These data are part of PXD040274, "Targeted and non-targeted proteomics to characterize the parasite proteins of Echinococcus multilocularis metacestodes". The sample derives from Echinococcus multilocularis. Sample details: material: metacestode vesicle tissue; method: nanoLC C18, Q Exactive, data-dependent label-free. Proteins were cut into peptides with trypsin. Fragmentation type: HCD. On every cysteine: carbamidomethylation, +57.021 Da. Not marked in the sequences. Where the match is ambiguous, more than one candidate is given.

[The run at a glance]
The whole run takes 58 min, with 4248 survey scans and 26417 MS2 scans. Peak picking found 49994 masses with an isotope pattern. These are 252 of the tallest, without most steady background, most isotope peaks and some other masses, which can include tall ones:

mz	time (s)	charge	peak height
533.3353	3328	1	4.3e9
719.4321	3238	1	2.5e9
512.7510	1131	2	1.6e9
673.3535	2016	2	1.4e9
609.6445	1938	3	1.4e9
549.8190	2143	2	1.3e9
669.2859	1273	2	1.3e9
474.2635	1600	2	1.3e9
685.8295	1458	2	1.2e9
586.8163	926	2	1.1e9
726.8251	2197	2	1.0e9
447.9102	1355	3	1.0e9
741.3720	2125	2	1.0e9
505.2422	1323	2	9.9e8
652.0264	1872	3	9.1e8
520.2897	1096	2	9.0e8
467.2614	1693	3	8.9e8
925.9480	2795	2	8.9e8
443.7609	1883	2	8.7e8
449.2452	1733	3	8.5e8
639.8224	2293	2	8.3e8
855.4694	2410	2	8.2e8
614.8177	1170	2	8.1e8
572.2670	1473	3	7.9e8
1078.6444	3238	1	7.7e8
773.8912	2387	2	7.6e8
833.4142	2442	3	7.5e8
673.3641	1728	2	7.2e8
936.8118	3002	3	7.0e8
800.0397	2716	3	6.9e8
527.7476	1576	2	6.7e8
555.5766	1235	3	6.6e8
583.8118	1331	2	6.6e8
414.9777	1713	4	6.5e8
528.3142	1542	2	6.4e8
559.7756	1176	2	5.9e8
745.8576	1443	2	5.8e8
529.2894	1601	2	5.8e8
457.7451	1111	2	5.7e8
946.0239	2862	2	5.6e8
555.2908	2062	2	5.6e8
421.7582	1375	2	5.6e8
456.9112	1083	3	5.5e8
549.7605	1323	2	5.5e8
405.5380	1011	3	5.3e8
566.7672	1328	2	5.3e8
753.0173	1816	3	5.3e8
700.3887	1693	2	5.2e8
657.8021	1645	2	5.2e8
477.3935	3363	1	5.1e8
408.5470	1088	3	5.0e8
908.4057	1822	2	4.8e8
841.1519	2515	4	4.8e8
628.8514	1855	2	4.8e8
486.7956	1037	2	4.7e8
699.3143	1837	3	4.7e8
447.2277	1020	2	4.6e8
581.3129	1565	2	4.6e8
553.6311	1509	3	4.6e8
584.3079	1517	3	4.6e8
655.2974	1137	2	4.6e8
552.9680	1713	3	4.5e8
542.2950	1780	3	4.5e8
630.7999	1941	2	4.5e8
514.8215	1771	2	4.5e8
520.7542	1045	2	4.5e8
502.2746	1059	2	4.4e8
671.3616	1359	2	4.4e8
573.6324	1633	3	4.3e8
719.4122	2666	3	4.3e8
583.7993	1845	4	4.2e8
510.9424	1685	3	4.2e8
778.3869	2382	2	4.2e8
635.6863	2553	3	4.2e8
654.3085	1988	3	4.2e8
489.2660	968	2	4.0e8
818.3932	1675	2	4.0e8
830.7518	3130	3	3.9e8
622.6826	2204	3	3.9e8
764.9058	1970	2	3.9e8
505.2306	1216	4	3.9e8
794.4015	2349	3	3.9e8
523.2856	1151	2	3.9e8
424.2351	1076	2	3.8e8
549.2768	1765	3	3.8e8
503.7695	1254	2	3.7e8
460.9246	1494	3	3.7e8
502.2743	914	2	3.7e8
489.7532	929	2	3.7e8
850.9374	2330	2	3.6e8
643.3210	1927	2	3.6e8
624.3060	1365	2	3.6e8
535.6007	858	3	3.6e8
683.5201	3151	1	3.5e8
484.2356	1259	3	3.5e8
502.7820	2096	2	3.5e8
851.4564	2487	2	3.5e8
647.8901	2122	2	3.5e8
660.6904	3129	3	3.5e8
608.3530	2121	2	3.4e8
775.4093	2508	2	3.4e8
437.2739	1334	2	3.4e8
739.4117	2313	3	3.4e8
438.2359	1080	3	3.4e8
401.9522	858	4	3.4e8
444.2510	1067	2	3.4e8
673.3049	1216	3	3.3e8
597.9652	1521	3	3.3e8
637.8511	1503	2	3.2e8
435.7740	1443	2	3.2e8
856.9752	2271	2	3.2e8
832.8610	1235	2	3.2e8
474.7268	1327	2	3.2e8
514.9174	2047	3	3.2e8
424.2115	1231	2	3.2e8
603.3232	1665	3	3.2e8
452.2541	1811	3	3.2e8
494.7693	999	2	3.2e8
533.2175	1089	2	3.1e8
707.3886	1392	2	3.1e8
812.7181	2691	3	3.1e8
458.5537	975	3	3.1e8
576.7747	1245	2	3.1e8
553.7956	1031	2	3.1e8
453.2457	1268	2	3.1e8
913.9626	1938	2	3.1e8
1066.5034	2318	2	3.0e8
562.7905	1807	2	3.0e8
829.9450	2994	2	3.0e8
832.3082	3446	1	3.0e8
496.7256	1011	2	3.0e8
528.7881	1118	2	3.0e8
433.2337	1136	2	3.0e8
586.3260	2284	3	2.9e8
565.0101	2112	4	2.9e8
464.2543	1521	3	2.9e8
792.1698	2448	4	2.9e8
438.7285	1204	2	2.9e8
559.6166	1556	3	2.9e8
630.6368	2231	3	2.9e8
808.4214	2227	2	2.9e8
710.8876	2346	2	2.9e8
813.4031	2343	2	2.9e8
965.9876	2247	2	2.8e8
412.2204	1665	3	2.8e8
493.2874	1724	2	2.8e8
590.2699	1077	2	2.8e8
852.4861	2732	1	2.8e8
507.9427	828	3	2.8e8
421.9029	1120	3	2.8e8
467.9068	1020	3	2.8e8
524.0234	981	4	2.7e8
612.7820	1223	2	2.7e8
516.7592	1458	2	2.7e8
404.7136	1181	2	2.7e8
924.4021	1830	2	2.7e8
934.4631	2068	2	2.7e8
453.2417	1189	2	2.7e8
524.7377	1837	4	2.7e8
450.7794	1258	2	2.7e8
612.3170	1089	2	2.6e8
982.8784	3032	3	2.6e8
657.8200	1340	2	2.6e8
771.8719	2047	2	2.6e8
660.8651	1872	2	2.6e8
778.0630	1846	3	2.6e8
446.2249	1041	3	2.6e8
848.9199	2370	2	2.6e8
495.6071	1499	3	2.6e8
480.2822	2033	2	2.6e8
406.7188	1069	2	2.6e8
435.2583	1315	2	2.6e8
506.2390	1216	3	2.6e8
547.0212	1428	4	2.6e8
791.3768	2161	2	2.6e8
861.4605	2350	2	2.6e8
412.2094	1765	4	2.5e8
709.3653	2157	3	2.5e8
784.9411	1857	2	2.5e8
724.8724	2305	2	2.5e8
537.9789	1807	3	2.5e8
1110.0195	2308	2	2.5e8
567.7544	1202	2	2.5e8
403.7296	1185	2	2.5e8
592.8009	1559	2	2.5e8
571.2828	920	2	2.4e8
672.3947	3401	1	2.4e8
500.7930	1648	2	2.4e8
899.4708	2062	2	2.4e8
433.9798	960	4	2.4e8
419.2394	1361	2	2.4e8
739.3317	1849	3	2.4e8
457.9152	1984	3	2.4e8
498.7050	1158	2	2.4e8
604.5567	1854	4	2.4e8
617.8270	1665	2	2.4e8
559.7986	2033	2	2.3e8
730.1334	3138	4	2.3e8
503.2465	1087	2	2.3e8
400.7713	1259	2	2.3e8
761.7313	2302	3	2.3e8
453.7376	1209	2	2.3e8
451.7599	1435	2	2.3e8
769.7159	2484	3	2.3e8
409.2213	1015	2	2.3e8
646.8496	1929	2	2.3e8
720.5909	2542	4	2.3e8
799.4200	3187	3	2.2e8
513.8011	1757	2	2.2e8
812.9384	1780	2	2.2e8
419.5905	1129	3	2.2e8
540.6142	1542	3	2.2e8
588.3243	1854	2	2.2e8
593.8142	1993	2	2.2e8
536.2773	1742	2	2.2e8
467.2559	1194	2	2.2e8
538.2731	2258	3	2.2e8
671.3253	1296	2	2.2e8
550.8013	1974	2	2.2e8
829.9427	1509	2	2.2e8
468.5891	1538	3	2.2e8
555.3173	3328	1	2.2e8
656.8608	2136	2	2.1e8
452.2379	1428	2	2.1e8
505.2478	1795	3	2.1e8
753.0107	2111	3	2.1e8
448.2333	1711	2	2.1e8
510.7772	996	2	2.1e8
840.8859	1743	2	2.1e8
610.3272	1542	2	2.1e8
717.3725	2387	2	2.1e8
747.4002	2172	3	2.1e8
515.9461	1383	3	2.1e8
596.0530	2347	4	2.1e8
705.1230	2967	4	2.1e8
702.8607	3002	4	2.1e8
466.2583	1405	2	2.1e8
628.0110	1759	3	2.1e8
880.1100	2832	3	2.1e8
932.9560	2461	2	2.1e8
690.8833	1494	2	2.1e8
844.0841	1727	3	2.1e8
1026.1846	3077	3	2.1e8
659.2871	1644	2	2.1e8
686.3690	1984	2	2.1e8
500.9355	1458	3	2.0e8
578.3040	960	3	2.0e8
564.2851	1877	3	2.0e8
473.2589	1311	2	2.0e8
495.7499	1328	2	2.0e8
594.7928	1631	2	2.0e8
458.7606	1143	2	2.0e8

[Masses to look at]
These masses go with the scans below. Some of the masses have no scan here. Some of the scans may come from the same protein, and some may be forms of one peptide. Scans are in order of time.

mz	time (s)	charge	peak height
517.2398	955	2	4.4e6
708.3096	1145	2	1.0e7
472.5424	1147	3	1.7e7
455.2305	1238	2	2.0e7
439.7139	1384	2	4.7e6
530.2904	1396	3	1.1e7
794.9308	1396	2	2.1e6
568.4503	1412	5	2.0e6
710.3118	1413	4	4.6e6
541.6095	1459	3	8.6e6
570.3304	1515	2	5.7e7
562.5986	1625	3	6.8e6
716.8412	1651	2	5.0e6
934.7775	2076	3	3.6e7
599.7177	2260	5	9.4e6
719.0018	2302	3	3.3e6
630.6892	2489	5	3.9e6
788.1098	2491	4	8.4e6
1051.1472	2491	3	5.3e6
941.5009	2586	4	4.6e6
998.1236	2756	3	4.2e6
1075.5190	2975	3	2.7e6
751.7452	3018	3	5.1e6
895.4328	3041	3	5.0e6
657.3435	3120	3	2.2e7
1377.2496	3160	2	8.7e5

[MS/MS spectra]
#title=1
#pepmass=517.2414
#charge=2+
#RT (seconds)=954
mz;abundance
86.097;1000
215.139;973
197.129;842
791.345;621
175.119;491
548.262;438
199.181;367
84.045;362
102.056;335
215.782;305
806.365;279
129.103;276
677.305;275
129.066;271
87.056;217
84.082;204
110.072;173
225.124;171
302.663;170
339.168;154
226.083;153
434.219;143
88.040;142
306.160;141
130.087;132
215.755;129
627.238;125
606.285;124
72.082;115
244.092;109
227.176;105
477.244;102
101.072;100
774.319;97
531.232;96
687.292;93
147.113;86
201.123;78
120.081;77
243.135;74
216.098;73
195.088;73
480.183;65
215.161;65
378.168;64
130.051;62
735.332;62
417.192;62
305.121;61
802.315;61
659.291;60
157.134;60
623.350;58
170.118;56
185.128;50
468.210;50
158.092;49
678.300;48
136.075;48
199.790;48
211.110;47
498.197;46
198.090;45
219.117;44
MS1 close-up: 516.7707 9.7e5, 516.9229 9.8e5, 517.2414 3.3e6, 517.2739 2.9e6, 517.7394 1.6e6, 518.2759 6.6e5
Marked peaks:
175.119,y(1) +R
306.160,y(2) +M
434.219,y(3) +Q
548.262,y(4) +N
677.305,y(5) +E
791.345,y(6) +N
243.135,b(2) +EI
158.092,y(1)-NH3
417.192,y(3)-NH3
531.232,y(4)-NH3
659.291,y(5)-H2O
774.319,y(6)-NH3
225.124,b(2)-H2O
339.168,b(3)-H2O
468.210,b(4)-H2O
102.056,a(1)
215.139,a(2)
216.098,NE-CO internal
226.083,NE-H2O internal
244.092,NE internal
84.045,imm(E-H2O)
86.097,imm(L/I)
87.056,imm(N)
101.072,imm(Q)
Interpretation: EINENQMR (very strong)
Source protein: Retinaldehyde binding protein (EmuJ_001146700, A0A068YGH9)

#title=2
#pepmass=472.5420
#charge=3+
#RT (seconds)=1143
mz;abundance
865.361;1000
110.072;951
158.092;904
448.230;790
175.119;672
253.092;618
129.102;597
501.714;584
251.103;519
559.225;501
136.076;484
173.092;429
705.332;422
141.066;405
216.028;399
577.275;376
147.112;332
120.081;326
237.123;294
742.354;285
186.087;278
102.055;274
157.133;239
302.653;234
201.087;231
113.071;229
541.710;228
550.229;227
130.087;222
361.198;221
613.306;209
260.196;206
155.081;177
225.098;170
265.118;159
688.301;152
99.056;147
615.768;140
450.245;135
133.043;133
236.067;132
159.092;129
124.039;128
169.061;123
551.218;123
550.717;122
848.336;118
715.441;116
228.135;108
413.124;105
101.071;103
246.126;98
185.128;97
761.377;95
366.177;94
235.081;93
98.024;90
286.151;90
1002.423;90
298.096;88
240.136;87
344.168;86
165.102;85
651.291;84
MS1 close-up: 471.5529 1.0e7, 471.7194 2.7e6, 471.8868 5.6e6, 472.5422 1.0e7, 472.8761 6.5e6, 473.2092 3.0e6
Marked peaks:
175.119,y(1) +R
361.198,y(2) +W
448.230,y(3) +S
577.275,y(4) +E
705.332,y(5) +Q
865.361,y(6) +C
1002.423,y(7) +H
501.714,y(7)++
559.225,y(8)++ +D
615.768,y(9)++ +I
651.291,y(10)++ +A
186.087,b(2) +NA
344.168,y(2)-NH3
688.301,y(5)-NH3
848.336,y(6)-NH3
550.229,y(8)-H2O++
550.717,y(8)-NH3++
169.061,b(2)-NH3
158.092,a(2)
157.133,AI-CO internal
185.128,AI internal
225.098,DH-CO internal
253.092,DH internal
298.096,HC internal
366.177,IDH internal
413.124,DHC internal
101.071,imm(Q)
102.055,imm(E)
110.072,imm(H)
133.043,imm(C(cam))
159.092,imm(W)
551.218,y(8)-NH3++ iso1
Interpretation: NAIDHCQESWR (very strong)
Source protein: 6-phosphogluconate dehydrogenase, decarboxylating (EmuJ_000846400, A0A068Y8L0)

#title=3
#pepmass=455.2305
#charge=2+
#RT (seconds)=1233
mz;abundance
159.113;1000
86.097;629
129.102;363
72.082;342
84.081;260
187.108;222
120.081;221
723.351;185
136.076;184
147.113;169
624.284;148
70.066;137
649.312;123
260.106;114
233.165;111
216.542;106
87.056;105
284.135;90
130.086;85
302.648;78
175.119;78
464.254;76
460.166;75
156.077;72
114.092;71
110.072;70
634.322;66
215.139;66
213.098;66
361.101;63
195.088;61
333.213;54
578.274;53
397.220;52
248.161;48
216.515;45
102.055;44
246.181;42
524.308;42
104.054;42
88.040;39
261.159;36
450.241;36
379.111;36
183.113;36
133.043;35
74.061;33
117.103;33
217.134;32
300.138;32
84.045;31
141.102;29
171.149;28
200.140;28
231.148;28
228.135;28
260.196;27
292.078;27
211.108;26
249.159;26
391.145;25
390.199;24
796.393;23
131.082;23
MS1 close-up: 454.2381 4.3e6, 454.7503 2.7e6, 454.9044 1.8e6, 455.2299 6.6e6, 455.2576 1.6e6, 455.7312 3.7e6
Marked peaks:
147.113,y(1) +K
246.181,y(2) +V
333.213,y(3) +S
464.254,y(4) +M
624.284,y(5) +C
723.351,y(6) +V
187.108,b(2) +SV
129.102,y(1)-H2O
130.086,y(1)-NH3
159.113,a(2)
361.101,CMS-H2O internal
379.111,CMS internal
391.145,VCM internal
72.082,imm(V)
84.081,imm(K-NH3)
104.054,imm(M)
133.043,imm(C(cam))
Interpretation: SVVCMSVK (very strong)
Source protein: 6-phosphogluconate dehydrogenase, decarboxylating (EmuJ_000846400, A0A068Y8L0)

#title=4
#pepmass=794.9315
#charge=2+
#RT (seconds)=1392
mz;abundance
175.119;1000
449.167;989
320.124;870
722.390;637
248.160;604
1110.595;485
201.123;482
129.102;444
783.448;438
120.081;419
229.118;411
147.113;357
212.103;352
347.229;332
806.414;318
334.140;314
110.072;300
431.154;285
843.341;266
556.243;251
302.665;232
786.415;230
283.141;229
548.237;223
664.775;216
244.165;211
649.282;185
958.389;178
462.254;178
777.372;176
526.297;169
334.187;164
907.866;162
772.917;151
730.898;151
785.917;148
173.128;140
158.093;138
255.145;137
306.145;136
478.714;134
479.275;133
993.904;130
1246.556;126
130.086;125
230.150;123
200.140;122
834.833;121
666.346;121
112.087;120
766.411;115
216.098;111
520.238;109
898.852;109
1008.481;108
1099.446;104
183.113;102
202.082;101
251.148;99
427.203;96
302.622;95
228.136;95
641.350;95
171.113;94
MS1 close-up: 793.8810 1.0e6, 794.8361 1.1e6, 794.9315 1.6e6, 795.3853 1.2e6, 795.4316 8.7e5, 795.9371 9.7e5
Marked peaks:
175.119,y(1) +R
783.448,y(7)
1110.595,y(10) +PTE
730.898,y(13)++ +PPR
766.411,y(14)++ +A
479.275,b(5)
806.414,b(8) +PTE
158.093,y(1)-NH3
722.390,y(13)-NH3++
462.254,b(5)-NH3
785.917,precursor-H2O++
786.415,precursor-NH3++
112.087,imm(R-NH3)
Interpretation: GAPPRPTEPGLNNLR (strong)
Source protein: Xaa-Pro dipeptidase (A0A068Y989)

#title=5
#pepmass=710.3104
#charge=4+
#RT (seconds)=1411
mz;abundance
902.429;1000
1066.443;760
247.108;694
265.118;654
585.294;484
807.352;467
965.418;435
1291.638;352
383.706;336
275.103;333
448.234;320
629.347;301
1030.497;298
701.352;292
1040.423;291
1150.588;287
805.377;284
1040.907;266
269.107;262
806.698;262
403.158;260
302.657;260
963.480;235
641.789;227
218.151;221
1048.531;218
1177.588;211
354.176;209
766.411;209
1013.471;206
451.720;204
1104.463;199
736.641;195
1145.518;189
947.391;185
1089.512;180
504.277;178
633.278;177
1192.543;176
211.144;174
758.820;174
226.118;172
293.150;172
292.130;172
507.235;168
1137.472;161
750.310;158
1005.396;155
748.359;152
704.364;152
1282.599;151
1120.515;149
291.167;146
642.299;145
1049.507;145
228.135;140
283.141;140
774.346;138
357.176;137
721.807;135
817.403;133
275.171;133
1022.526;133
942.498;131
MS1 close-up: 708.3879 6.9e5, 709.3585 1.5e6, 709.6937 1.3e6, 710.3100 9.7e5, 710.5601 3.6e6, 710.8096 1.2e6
Marked peaks:
448.234,y(3) +CIR
585.294,y(4) +H
293.150,y(4)++
748.359,y(5) +Y
805.377,y(6) +G
902.429,y(7) +P
451.720,y(7)++
1030.497,y(8) +Q
1145.518,y(9) +D
1282.599,y(10) +H
641.789,y(10)++
721.807,y(11)++ +C
947.391,y(14)++ +CQY
1040.423,y(16)++ +AD
1104.463,y(17)++ +K
736.641,y(17)+++
774.346,y(18)+++ +L
806.698,y(19)+++ +P
1013.471,y(8)-NH3
507.235,y(8)-NH3++
633.278,y(10)-NH3++
275.103,b(2)-H2O
403.158,b(3)-H2O
265.118,a(2)
211.144,PL internal
226.118,QP internal
283.141,QPG internal
292.130,YQ internal
Interpretation: EYQPLKADCQYCHDQPGYHCIR (very strong)
Source protein: Retinaldehyde binding protein (EmuJ_001146700, A0A068YGH9)

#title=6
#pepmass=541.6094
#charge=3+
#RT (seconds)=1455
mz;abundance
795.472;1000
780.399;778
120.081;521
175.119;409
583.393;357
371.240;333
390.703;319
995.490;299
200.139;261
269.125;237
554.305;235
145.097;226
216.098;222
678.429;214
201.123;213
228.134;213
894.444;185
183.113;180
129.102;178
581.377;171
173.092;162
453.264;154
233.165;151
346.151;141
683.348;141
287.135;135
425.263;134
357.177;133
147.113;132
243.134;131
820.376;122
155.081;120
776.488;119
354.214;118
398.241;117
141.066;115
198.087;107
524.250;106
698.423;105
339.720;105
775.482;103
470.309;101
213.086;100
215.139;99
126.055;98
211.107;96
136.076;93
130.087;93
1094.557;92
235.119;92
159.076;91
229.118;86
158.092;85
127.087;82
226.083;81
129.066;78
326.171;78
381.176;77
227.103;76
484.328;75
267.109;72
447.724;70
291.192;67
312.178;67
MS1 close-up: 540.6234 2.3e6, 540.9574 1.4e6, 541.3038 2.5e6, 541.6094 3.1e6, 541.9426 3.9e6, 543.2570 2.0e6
Marked peaks:
175.119,y(1) +R
312.178,y(2) +H
425.263,y(3) +L
554.305,y(4) +E
683.348,y(5) +E
780.399,y(6) +P
390.703,y(6)++
894.444,y(7) +N
447.724,y(7)++
995.490,y(8) +T
1094.557,y(9) +V
173.092,b(2) +AT
287.135,b(3) +N
158.092,y(1)-NH3
155.081,b(2)-H2O
269.125,b(3)-H2O
145.097,a(2)
357.177,NLE internal
Interpretation: ATNLEVTNPEELHR (very strong)
Source protein: Retinaldehyde binding protein (EmuJ_001146700, A0A068YGH9)

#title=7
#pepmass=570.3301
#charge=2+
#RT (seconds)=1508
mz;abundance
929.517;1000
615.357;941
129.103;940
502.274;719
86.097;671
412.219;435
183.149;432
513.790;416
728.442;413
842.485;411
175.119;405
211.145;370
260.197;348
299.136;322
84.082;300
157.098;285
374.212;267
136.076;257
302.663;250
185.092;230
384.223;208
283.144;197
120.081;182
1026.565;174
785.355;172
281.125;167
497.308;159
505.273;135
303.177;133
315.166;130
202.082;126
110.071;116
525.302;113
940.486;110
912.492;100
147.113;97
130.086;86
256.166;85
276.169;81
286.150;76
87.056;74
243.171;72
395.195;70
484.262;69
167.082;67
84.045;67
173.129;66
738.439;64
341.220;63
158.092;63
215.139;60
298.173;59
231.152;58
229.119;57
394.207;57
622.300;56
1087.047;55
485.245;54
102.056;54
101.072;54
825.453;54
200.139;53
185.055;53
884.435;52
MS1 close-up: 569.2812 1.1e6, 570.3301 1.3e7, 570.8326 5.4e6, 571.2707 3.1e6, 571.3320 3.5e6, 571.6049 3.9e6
Marked peaks:
175.119,y(1) +R
303.177,y(2) +Q
374.212,y(3) +A
502.274,y(4) +Q
615.357,y(5) +I
728.442,y(6) +L
842.485,y(7) +N
929.517,y(8) +S
1026.565,y(9) +P
513.790,y(9)++
211.145,b(2) +LP
298.173,b(3) +S
412.219,b(4) +N
525.302,b(5) +L
158.092,y(1)-NH3
286.150,y(2)-NH3
484.262,y(4)-H2O
485.245,y(4)-NH3
825.453,y(7)-NH3
912.492,y(8)-NH3
505.273,y(9)-NH3++
394.207,b(4)-H2O
395.195,b(4)-NH3
183.149,a(2)
384.223,a(4)
497.308,a(5)
157.098,PS-CO internal
167.082,PS-H2O internal
185.092,PS internal
202.082,SN internal
281.125,PSN-H2O internal
299.136,PSN internal
315.166,SNL internal
341.220,NLI internal
84.045,imm(Q-NH3)
86.097,imm(L/I)
87.056,imm(N)
101.072,imm(Q)
Interpretation: LPSNLIQAQR (very strong)
Source protein: 6-phosphogluconate dehydrogenase, decarboxylating (EmuJ_000846400, A0A068Y8L0)

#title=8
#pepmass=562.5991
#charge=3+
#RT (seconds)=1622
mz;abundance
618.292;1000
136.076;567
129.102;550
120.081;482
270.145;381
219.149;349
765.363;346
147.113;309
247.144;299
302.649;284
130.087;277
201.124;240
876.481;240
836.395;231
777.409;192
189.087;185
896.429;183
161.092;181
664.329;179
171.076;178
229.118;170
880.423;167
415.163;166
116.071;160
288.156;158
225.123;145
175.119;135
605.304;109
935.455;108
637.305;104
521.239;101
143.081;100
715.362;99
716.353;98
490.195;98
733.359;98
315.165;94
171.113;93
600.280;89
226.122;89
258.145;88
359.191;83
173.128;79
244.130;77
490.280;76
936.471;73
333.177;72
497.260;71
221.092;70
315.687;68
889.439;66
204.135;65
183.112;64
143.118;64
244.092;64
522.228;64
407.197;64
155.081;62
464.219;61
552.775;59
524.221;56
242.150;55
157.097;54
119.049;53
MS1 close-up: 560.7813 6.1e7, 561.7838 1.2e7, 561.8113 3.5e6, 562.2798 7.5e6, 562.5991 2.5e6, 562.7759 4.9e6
Marked peaks:
147.113,y(1) +K
889.439,y(7)
733.359,y(12)++
221.092,b(2) +YG
129.102,y(1)-H2O
130.087,y(1)-NH3
258.145,y(2)-H2O
618.292,y(10)-NH3++
136.076,imm(Y)
Interpretation: YGVNEAYYAHEIEK (weak)
Source protein: Xaa-Pro dipeptidase (A0A068Y989), if the peptide is right

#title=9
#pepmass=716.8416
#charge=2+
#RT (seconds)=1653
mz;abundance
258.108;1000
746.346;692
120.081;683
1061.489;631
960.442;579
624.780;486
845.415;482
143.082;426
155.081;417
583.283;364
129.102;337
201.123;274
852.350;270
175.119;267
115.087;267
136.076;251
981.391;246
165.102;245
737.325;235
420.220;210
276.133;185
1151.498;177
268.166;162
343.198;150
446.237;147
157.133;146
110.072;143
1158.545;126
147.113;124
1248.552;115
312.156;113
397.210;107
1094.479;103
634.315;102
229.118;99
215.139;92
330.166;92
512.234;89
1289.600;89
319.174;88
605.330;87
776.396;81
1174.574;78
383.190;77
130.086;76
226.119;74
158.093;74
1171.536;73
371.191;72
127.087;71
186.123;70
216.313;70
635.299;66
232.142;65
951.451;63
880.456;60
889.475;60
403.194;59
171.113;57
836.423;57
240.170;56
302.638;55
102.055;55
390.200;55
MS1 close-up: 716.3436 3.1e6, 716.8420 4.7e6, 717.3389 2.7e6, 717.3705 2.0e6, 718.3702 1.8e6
Marked peaks:
175.119,y(1) +R
232.142,y(2) +G
319.174,y(3) +S
420.220,y(4) +T
583.283,y(5) +Y
746.346,y(6) +Y
845.415,y(7) +V
960.442,y(8) +D
1061.489,y(9) +T
1174.574,y(10) +L
1289.600,y(11) +D
143.082,b(2) +AA
258.108,b(3) +D
371.191,b(4) +L
158.093,y(1)-NH3
403.194,y(4)-NH3
115.087,a(2)
343.198,a(4)
201.123,DL-CO internal
215.139,LT internal
229.118,DL internal
312.156,DLT-H2O internal
330.166,DLT internal
136.076,imm(Y)
Interpretation: AADLTDVYYTSGR with an M+1 precursor (strong)

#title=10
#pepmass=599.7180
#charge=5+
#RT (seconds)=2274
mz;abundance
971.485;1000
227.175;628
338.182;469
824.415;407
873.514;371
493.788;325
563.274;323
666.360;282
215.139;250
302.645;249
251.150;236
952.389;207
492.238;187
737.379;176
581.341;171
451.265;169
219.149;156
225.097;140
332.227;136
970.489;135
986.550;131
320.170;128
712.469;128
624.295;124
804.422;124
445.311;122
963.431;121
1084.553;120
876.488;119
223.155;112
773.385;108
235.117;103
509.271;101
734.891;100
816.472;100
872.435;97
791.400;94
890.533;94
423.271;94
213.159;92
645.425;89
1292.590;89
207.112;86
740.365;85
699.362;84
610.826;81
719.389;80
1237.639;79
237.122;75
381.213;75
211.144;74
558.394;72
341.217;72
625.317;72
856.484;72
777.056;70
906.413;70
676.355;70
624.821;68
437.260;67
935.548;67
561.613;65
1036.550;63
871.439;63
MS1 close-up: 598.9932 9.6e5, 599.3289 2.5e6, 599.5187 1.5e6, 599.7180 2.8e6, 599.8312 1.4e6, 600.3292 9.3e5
Marked peaks: none
Interpretation: no peptide assigned
Seems to contain ions of: LLFSLDQYAK/2 at m/z 599.33, with b(2) 227.175, y(3) 381.213, y(4) 509.271, y(5) 624.295, y(6) 737.379, y(7) 824.415, y(8) 971.485

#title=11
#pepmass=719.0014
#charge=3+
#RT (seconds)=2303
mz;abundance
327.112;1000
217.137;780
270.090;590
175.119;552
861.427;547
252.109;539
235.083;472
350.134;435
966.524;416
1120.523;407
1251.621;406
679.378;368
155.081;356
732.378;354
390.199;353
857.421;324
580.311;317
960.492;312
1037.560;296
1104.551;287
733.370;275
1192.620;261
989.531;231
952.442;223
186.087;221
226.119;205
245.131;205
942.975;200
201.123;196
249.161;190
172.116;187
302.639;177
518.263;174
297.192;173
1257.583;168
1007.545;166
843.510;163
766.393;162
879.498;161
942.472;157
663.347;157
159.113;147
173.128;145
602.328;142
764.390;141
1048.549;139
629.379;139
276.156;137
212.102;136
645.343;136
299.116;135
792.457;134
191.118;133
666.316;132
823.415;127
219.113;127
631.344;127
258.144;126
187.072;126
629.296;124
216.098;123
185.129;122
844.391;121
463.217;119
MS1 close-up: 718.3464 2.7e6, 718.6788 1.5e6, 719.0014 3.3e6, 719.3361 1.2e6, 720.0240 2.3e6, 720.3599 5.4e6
Marked peaks:
175.119,y(1) +R
602.328,y(5)
733.370,y(6) +M
861.427,y(7) +Q
960.492,y(8) +V
1120.523,y(9) +C
1257.583,y(10) +H
629.296,y(10)++
952.442,y(16)++
252.109,b(2) +NH
844.391,y(7)-NH3
942.472,y(8)-H2O
235.083,b(2)-NH3
Interpretation: NHSVDTIMHCVQMLENAR (strong)
Source protein: Retinaldehyde binding protein (EmuJ_001146700, A0A068YGH9)

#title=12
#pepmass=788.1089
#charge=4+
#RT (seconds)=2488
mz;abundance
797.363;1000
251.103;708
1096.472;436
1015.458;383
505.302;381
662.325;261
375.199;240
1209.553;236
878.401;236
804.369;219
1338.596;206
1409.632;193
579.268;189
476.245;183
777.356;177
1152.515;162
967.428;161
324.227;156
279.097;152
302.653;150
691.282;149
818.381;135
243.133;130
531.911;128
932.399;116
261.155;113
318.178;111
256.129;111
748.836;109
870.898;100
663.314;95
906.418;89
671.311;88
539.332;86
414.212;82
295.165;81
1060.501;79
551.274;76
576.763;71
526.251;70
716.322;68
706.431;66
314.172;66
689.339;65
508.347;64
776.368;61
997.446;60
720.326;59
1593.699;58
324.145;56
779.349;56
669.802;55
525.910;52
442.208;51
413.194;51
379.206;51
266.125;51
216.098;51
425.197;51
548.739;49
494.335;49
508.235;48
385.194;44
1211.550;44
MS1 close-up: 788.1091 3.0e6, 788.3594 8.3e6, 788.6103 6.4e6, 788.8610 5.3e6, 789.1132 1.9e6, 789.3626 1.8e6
Marked peaks:
261.155,y(3) +GGK
318.178,y(4) +G
375.199,y(5) +G
476.245,y(6) +T
662.325,y(7) +W
777.356,y(8) +D
878.401,y(9) +T
1015.458,y(10) +H
508.235,y(10)++
1152.515,y(11) +H
576.763,y(11)++
720.326,y(13)++ +TW
748.836,y(14)++ +G
1593.699,y(15) +P
797.363,y(15)++
531.911,y(15)+++
870.898,y(16)++ +F
279.097,b(2) +DY
691.282,b(6)
804.369,b(7) +L
967.428,b(8) +Y
1096.472,b(9) +E
548.739,b(9)++
1209.553,b(10) +L
1338.596,b(11) +E
669.802,b(11)++
1409.632,b(12) +A
906.418,b(16)++
997.446,y(10)-H2O
818.381,b(14)-H2O++
251.103,a(2)
776.368,a(7)
216.098,TGG internal
243.133,EL internal
256.129,PGT internal
266.125,GAH internal
314.172,LEA internal
324.145,WH internal
379.206,GAHL internal
413.194,FGAH internal
414.212,HLY internal
442.208,PGTW internal
579.268,PGTWH internal
716.322,PGTWHH internal
Interpretation: DYFGAHLYELEAFPGTWHHTDWTGGGGK (very strong)
Source protein: 6-phosphogluconate dehydrogenase, decarboxylating (EmuJ_000846400, A0A068Y8L0)

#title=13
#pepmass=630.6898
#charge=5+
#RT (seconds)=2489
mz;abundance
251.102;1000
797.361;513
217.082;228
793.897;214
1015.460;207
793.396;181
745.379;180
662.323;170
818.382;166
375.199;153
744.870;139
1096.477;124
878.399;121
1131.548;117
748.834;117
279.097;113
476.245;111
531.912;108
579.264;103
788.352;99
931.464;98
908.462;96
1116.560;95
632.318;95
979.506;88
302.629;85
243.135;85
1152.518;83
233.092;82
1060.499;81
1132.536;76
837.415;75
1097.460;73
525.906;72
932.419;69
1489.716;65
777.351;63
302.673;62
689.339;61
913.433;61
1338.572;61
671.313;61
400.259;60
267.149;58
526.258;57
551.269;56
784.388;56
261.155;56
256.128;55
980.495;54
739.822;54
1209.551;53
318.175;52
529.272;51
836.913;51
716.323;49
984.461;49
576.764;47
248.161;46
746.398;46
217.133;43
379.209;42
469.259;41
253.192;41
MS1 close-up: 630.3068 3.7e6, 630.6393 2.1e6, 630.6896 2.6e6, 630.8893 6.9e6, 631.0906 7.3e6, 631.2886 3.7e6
The same neutral mass as scan 12, at another charge and at about the same time. Shared peaks include that scan's y(8), y(9), y(10), y(11), y(11)++, y(14)++, y(15)++ and y(15)+++.
Marked peaks:
261.155,y(3) +GGK
318.175,y(4) +G
375.199,y(5) +G
476.245,y(6) +T
662.323,y(7) +W
777.351,y(8) +D
878.399,y(9) +T
1015.460,y(10) +H
1152.518,y(11) +H
576.764,y(11)++
748.834,y(14)++ +GTW
797.361,y(15)++ +P
531.912,y(15)+++
279.097,b(2) +DY
1096.477,b(9)
1209.551,b(10) +L
739.822,y(14)-H2O++
788.352,y(15)-H2O++
818.382,b(14)-H2O++
251.102,a(2)
243.135,EL internal
256.128,PGT internal
379.209,GAHL internal
579.264,PGTWH internal
716.323,PGTWHH internal
Interpretation: DYFGAHLYELEAFPGTWHHTDWTGGGGK (very strong)
Source protein: 6-phosphogluconate dehydrogenase, decarboxylating (EmuJ_000846400, A0A068Y8L0)
Likely co-fragmented peptide: SESPPFQHAYLYFFR/3 at m/z 630.30, with b(2) 217.082, y(4) 632.318, y(6) 908.462, y(7) 979.506, y(8) 1116.560

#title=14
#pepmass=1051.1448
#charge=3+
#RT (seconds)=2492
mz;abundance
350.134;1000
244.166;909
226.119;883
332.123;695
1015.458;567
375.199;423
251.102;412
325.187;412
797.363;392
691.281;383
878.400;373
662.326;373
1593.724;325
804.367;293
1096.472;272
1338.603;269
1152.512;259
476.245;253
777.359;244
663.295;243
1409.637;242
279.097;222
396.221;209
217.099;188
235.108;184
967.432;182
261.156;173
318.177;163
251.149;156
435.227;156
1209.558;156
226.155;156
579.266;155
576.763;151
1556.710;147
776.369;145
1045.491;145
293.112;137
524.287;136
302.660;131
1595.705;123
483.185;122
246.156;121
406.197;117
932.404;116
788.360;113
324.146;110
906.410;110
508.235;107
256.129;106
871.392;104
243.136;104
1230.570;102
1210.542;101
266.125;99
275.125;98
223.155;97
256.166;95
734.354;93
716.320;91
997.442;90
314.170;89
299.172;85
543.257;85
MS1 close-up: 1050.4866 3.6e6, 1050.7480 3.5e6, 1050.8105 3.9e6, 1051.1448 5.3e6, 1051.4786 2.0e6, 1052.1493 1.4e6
Marked peaks:
261.156,y(3) +GGK
318.177,y(4) +G
375.199,y(5) +G
476.245,y(6) +T
662.326,y(7) +W
777.359,y(8) +D
878.400,y(9) +T
1015.458,y(10) +H
508.235,y(10)++
1152.512,y(11) +H
576.763,y(11)++
1593.724,y(15)
797.363,y(15)++
279.097,b(2) +DY
483.185,b(4) +FG
691.281,b(6) +AH
804.367,b(7) +L
967.432,b(8) +Y
1096.472,b(9) +E
1209.558,b(10) +L
1338.603,b(11) +E
1409.637,b(12) +A
1556.710,b(13) +F
906.410,b(16)++ +PGT
997.442,y(10)-H2O
788.360,y(15)-H2O++
251.102,a(2)
776.369,a(7)
223.155,HL-CO internal
243.136,EL internal
251.149,HL internal
256.129,PGT internal
266.125,GAH internal
275.125,HH internal
293.112,YE internal
314.170,LEA internal
324.146,WH internal
406.197,LYE internal
543.257,HLYE internal
579.266,PGTWH internal
Interpretation: DYFGAHLYELEAFPGTWHHTDWTGGGGK with an M+2 precursor (very strong)
Source protein: 6-phosphogluconate dehydrogenase, decarboxylating (EmuJ_000846400, A0A068Y8L0)

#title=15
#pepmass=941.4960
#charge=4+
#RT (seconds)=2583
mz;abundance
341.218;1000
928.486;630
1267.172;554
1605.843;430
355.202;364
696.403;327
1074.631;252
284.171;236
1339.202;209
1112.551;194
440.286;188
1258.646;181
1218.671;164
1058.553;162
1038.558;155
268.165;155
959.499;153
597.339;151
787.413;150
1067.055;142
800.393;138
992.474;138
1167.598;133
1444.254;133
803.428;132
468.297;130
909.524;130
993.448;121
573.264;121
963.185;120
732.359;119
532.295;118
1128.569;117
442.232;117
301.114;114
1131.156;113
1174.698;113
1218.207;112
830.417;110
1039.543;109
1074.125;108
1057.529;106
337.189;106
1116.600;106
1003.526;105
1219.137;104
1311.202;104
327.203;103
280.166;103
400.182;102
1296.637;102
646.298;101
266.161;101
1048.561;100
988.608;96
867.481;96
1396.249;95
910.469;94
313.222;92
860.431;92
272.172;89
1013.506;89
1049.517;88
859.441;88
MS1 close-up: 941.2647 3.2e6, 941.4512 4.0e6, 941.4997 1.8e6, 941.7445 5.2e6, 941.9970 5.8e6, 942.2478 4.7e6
Marked peaks:
284.171,y(2) +HK
468.297,y(4) +IA
597.339,y(5) +E
696.403,y(6) +V
909.524,y(8) +NV
1038.558,y(9) +E
1167.598,y(10) +E
1296.637,y(11) +E
1605.843,y(14) +PVL
803.428,y(14)++
867.481,y(15)++ +K
1067.055,y(19)++
1116.600,y(20)++ +V
1267.172,y(23)++ +PGF
1339.202,y(25)++ +GS
1444.254,y(27)++ +PL
963.185,y(27)+++
341.218,b(3) +NIL
440.286,b(4) +V
266.161,y(2)-H2O
1058.553,y(19)-NH3++
1258.646,y(23)-NH3++
313.222,a(3)
268.165,PLG internal
301.114,GDQ internal
400.182,VGDQ internal
442.232,ENVV internal
573.264,PGFVGD internal
Interpretation: NILVEGYSPLGSPGFVGDQVKPVLEEENVVEIAHK (very strong)
Source protein: Aldo keto reductase family 1 member B4 (EmuJ_000155600, A0A087W014)

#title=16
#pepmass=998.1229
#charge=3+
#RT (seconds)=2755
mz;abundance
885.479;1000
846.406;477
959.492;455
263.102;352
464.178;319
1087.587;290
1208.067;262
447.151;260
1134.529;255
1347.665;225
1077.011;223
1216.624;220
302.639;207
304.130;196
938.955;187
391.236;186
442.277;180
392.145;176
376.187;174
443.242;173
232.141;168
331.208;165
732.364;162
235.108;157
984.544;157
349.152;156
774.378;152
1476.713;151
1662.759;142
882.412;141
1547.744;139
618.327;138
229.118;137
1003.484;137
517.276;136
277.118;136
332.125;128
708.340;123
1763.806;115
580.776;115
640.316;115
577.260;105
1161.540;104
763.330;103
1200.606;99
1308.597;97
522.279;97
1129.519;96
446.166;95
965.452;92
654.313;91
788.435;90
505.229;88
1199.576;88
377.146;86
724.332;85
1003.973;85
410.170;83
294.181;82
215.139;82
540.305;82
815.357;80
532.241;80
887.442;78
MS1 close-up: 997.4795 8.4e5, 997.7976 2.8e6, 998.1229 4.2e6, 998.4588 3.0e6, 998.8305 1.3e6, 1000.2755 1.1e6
Marked peaks:
232.141,y(2) +GR
331.208,y(3) +V
517.276,y(5) +GE
618.327,y(6) +T
732.364,y(7) +N
846.406,y(8) +N
959.492,y(9) +L
1087.587,y(10) +K
1216.624,y(11) +E
1347.665,y(12) +M
1476.713,y(13) +E
1547.744,y(14) +A
774.378,y(14)++
1662.759,y(15) +D
1763.806,y(16) +T
882.412,y(16)++
938.955,y(17)++ +L
1003.484,y(18)++ +E
1077.011,y(19)++ +F
1134.529,y(20)++ +D
1208.067,y(21)++ +F
349.152,b(3) +SNF
464.178,b(4) +D
577.260,b(5) +L
724.332,b(6) +F
332.125,b(3)-NH3
446.166,b(4)-H2O
447.151,b(4)-NH3
215.139,LT internal
229.118,DL internal
235.108,FD-CO internal
263.102,FD internal
277.118,FE internal
376.187,FDL internal
377.146,NFD internal
392.145,DFE internal
410.170,FDF internal
505.229,DFEL internal
Interpretation: SNFDLFDFELTDAEMEKLNNTGEVGR with an M+1 precursor (strong)
Source protein: Aldo keto reductase family 1 member B4 (EmuJ_000155600, A0A087W014)

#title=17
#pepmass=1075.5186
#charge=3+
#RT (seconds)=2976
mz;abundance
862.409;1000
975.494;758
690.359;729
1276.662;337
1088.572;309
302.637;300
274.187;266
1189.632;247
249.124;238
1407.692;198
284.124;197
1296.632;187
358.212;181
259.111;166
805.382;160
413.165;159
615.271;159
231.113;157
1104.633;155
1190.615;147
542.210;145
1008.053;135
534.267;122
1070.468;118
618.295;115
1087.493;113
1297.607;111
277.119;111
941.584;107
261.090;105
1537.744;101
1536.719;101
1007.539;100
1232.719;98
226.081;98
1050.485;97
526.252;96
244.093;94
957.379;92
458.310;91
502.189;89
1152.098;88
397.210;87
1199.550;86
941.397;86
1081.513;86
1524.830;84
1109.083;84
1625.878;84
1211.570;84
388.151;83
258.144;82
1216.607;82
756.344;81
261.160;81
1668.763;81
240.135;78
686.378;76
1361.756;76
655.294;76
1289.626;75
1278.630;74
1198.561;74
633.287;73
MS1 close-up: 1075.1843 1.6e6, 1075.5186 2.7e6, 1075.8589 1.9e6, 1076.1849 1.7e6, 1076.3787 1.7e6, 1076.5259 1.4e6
Marked peaks:
458.310,y(4)
941.584,y(8)
1104.633,y(9) +Y
1232.719,y(10) +K
1361.756,y(11) +E
1524.830,y(12) +Y
1625.878,y(13) +T
1007.539,y(17)++
1152.098,y(20)++ +SSD
1216.607,y(21)++ +E
1296.632,y(22)++ +C
277.119,b(2) +EF
633.287,b(5) +ENL
259.111,b(2)-H2O
388.151,b(3)-H2O
502.189,b(4)-H2O
615.271,b(5)-H2O
249.124,a(2)
244.093,DAG internal
Interpretation: EFENLCESSDAGFLTYEKYEQLLGLLR (strong)
Source protein: Ubiquitin carboxyl-terminal hydrolase MINDY (EmuJ_001011700, A0A068YJP6)

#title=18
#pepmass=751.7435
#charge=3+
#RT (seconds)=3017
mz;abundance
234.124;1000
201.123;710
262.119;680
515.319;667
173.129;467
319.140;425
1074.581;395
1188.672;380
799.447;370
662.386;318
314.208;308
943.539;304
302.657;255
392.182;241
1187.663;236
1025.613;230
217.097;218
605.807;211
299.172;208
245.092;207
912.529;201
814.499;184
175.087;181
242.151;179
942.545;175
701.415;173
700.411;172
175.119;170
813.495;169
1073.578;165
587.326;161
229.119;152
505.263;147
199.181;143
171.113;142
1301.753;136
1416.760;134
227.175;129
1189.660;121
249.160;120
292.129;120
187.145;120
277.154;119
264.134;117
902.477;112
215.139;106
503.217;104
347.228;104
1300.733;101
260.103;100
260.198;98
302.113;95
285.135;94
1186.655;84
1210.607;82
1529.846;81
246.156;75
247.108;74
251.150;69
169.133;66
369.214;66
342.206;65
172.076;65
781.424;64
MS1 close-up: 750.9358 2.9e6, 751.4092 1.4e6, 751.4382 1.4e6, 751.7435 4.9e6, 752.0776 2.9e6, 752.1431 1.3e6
Marked peaks:
260.198,y(2) +LK
347.228,y(3) +S
515.319,y(5) +PA
662.386,y(6) +F
799.447,y(7) +H
912.529,y(8) +I
1025.613,y(9) +L
1188.672,y(10) +Y
1301.753,y(11) +L
262.119,b(2) +NF
319.140,b(3) +G
201.123,y(4)-NH3++
249.160,y(5)-H2O++
781.424,y(7)-H2O
902.477,y(15)-NH3++
245.092,b(2)-NH3
302.113,b(3)-NH3
234.124,a(2)
171.113,GL internal
199.181,LI-CO internal
227.175,LI internal
229.119,LD internal
242.151,LQ internal
251.150,IH internal
264.134,QY-CO internal
277.154,YL internal
285.135,HF internal
292.129,QY internal
299.172,GLQ internal
369.214,PASL internal
392.182,YLD internal
505.263,YLDL internal
Interpretation: NFGLQYLDLYLIHFPASLK with an M+1 precursor (very strong)
Source protein: Aldo keto reductase family 1 member B4 (EmuJ_000155600, A0A087W014)

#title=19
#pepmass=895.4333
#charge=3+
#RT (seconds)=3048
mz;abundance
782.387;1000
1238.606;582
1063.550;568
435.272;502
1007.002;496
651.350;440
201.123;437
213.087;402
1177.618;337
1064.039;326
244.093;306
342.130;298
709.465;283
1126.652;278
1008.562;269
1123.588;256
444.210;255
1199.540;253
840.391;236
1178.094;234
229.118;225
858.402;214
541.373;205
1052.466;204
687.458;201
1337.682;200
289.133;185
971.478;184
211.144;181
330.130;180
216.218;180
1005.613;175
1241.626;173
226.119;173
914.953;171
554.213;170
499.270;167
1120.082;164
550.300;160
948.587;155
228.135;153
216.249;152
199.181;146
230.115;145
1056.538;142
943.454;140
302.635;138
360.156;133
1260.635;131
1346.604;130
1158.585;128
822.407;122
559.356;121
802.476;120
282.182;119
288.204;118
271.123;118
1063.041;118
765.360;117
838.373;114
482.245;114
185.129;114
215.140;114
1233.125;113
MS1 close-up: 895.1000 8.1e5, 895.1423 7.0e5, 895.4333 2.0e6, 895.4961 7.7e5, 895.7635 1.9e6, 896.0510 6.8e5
Marked peaks:
288.204,y(2) +LR
435.272,y(3) +F
550.300,y(4) +D
651.350,y(5) +T
782.387,y(6) +M
1008.562,y(8) +II
1123.588,y(9) +D
1238.606,y(10) +D
1337.682,y(11) +V
289.133,b(2) +CK
499.270,b(4) +PL
840.391,b(7) +PDE
1052.466,b(9) +PD
1199.540,b(10) +F
1346.604,b(11) +F
838.373,b(14)++ +VDD
765.360,y(6)-NH3
271.123,b(2)-H2O
482.245,b(4)-NH3
330.130,VDD internal
342.130,PDE internal
360.156,PDF internal
554.213,PDEPD internal
Interpretation: CKPLPDEPDFFVDDIIMTDFLR with an M+1 precursor (very strong)
Source protein: Retinaldehyde binding protein (EmuJ_001146700, A0A068YGH9)

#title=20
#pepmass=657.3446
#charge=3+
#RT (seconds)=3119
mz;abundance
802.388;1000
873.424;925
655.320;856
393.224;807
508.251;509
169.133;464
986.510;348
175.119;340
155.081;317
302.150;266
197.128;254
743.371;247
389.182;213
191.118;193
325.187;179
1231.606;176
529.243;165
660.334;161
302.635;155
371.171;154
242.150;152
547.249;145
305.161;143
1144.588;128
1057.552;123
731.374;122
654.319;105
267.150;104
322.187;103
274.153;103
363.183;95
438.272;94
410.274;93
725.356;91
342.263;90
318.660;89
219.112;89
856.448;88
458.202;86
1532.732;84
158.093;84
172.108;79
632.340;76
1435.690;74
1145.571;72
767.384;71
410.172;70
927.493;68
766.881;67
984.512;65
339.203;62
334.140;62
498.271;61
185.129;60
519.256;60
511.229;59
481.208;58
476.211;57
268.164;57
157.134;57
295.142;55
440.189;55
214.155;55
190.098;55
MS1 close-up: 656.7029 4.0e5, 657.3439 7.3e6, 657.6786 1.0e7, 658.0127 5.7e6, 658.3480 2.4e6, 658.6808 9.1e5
Marked peaks:
175.119,y(1) +R
322.187,y(2) +F
393.224,y(3) +A
508.251,y(4) +D
655.320,y(5) +F
802.388,y(6) +F
873.424,y(7) +A
986.510,y(8) +L
1057.552,y(9) +A
1144.588,y(10) +S
1231.606,y(11) +S
1435.690,y(13) +GF
766.881,y(14)++ +P
242.150,b(3) +AGI
339.203,b(4) +P
438.272,b(5) +V
984.512,b(11)
158.093,y(1)-NH3
305.161,y(2)-NH3
214.155,a(3)
410.274,a(5)
155.081,PG internal
157.134,AL-CO internal
169.133,PV-CO internal
185.129,AL internal
191.118,AF-CO internal
197.128,PV internal
219.112,AF internal
267.150,FF-CO internal
268.164,GIP internal
295.142,FF internal
302.150,PGF internal
334.140,FDA internal
389.182,PGFS internal
410.172,FFD internal
476.211,PGFSS internal
481.208,AFFD internal
498.271,PVPGF internal
547.249,PGFSSA internal
767.384,y(14)++ iso1
Interpretation: AGIPVPGFSSALAFFDAFR (very strong)
Source protein: 6-phosphogluconate dehydrogenase, decarboxylating (EmuJ_000846400, A0A068Y8L0)

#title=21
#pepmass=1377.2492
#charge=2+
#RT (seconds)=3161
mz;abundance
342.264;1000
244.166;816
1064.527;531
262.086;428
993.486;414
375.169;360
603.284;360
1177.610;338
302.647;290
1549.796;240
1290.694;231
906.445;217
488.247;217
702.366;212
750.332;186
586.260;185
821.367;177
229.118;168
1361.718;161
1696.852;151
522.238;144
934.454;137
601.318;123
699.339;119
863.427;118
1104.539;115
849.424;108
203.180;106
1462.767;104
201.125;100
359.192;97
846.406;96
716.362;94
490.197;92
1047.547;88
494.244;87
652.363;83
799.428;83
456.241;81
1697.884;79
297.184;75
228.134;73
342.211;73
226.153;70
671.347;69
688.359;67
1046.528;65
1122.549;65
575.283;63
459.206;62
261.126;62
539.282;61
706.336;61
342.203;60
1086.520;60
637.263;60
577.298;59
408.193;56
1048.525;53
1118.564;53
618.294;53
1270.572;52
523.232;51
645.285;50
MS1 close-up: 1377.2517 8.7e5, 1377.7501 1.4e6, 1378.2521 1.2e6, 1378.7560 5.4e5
Marked peaks: none
Interpretation: no peptide assigned

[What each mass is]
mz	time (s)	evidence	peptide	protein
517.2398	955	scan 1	EINENQMR	Retinaldehyde binding protein (A0A068YGH9)
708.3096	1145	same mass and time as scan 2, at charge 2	NAIDHCQESWR	6-phosphogluconate dehydrogenase, decarboxylating (A0A068Y8L0)
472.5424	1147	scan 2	NAIDHCQESWR	6-phosphogluconate dehydrogenase, decarboxylating (A0A068Y8L0)
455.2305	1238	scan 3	SVVCMSVK	6-phosphogluconate dehydrogenase, decarboxylating (A0A068Y8L0)
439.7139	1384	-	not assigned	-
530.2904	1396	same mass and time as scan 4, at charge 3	GAPPRPTEPGLNNLR	Xaa-Pro dipeptidase (A0A068Y989)
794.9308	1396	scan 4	GAPPRPTEPGLNNLR	Xaa-Pro dipeptidase (A0A068Y989)
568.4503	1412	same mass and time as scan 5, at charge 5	EYQPLKADCQYCHDQPGYHCIR	Retinaldehyde binding protein (A0A068YGH9)
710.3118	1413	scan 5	EYQPLKADCQYCHDQPGYHCIR	Retinaldehyde binding protein (A0A068YGH9)
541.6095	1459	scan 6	ATNLEVTNPEELHR	Retinaldehyde binding protein (A0A068YGH9)
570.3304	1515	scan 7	LPSNLIQAQR	6-phosphogluconate dehydrogenase, decarboxylating (A0A068Y8L0)
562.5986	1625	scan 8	YGVNEAYYAHEIEK (uncertain)	Xaa-Pro dipeptidase (A0A068Y989), if the peptide is right
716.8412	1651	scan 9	AADLTDVYYTSGR with an M+1 precursor	-
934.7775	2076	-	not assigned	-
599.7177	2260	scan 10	not assigned	-
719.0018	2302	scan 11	NHSVDTIMHCVQMLENAR	Retinaldehyde binding protein (A0A068YGH9)
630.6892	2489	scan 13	DYFGAHLYELEAFPGTWHHTDWTGGGGK	6-phosphogluconate dehydrogenase, decarboxylating (A0A068Y8L0)
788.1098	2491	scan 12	DYFGAHLYELEAFPGTWHHTDWTGGGGK	6-phosphogluconate dehydrogenase, decarboxylating (A0A068Y8L0)
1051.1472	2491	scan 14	DYFGAHLYELEAFPGTWHHTDWTGGGGK with an M+2 precursor	6-phosphogluconate dehydrogenase, decarboxylating (A0A068Y8L0)
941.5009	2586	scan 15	NILVEGYSPLGSPGFVGDQVKPVLEEENVVEIAHK	Aldo keto reductase family 1 member B4 (A0A087W014)
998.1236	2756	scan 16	SNFDLFDFELTDAEMEKLNNTGEVGR with an M+1 precursor	Aldo keto reductase family 1 member B4 (A0A087W014)
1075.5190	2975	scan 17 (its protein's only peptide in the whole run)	EFENLCESSDAGFLTYEKYEQLLGLLR	Ubiquitin carboxyl-terminal hydrolase MINDY (A0A068YJP6) (rests on one peptide)
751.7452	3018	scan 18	NFGLQYLDLYLIHFPASLK with an M+1 precursor	Aldo keto reductase family 1 member B4 (A0A087W014)
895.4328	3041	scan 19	CKPLPDEPDFFVDDIIMTDFLR with an M+1 precursor	Retinaldehyde binding protein (A0A068YGH9)
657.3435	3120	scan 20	AGIPVPGFSSALAFFDAFR	6-phosphogluconate dehydrogenase, decarboxylating (A0A068Y8L0)
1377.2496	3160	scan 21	not assigned	-

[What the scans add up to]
- Scans 1, 5, 6, 11 and 19: 5 peptides of Retinaldehyde binding protein (EmuJ_001146700, A0A068YGH9). These scans cover residues 10-23, 36-57, 79-100, 124-141 and 263-270 of its 355 residues.
- Scans 2, 3, 7, 12, 13, 14 and 20: 5 peptides of 6-phosphogluconate dehydrogenase, decarboxylating (EmuJ_000846400, A0A068Y8L0). These scans cover residues 407-444 and 448-485 of its 493 residues.
- Scans 15, 16 and 18: 3 peptides of Aldo keto reductase family 1 member B4 (EmuJ_000155600, A0A087W014). These scans cover residues 101-119, 205-239 and 271-296 of its 302 residues.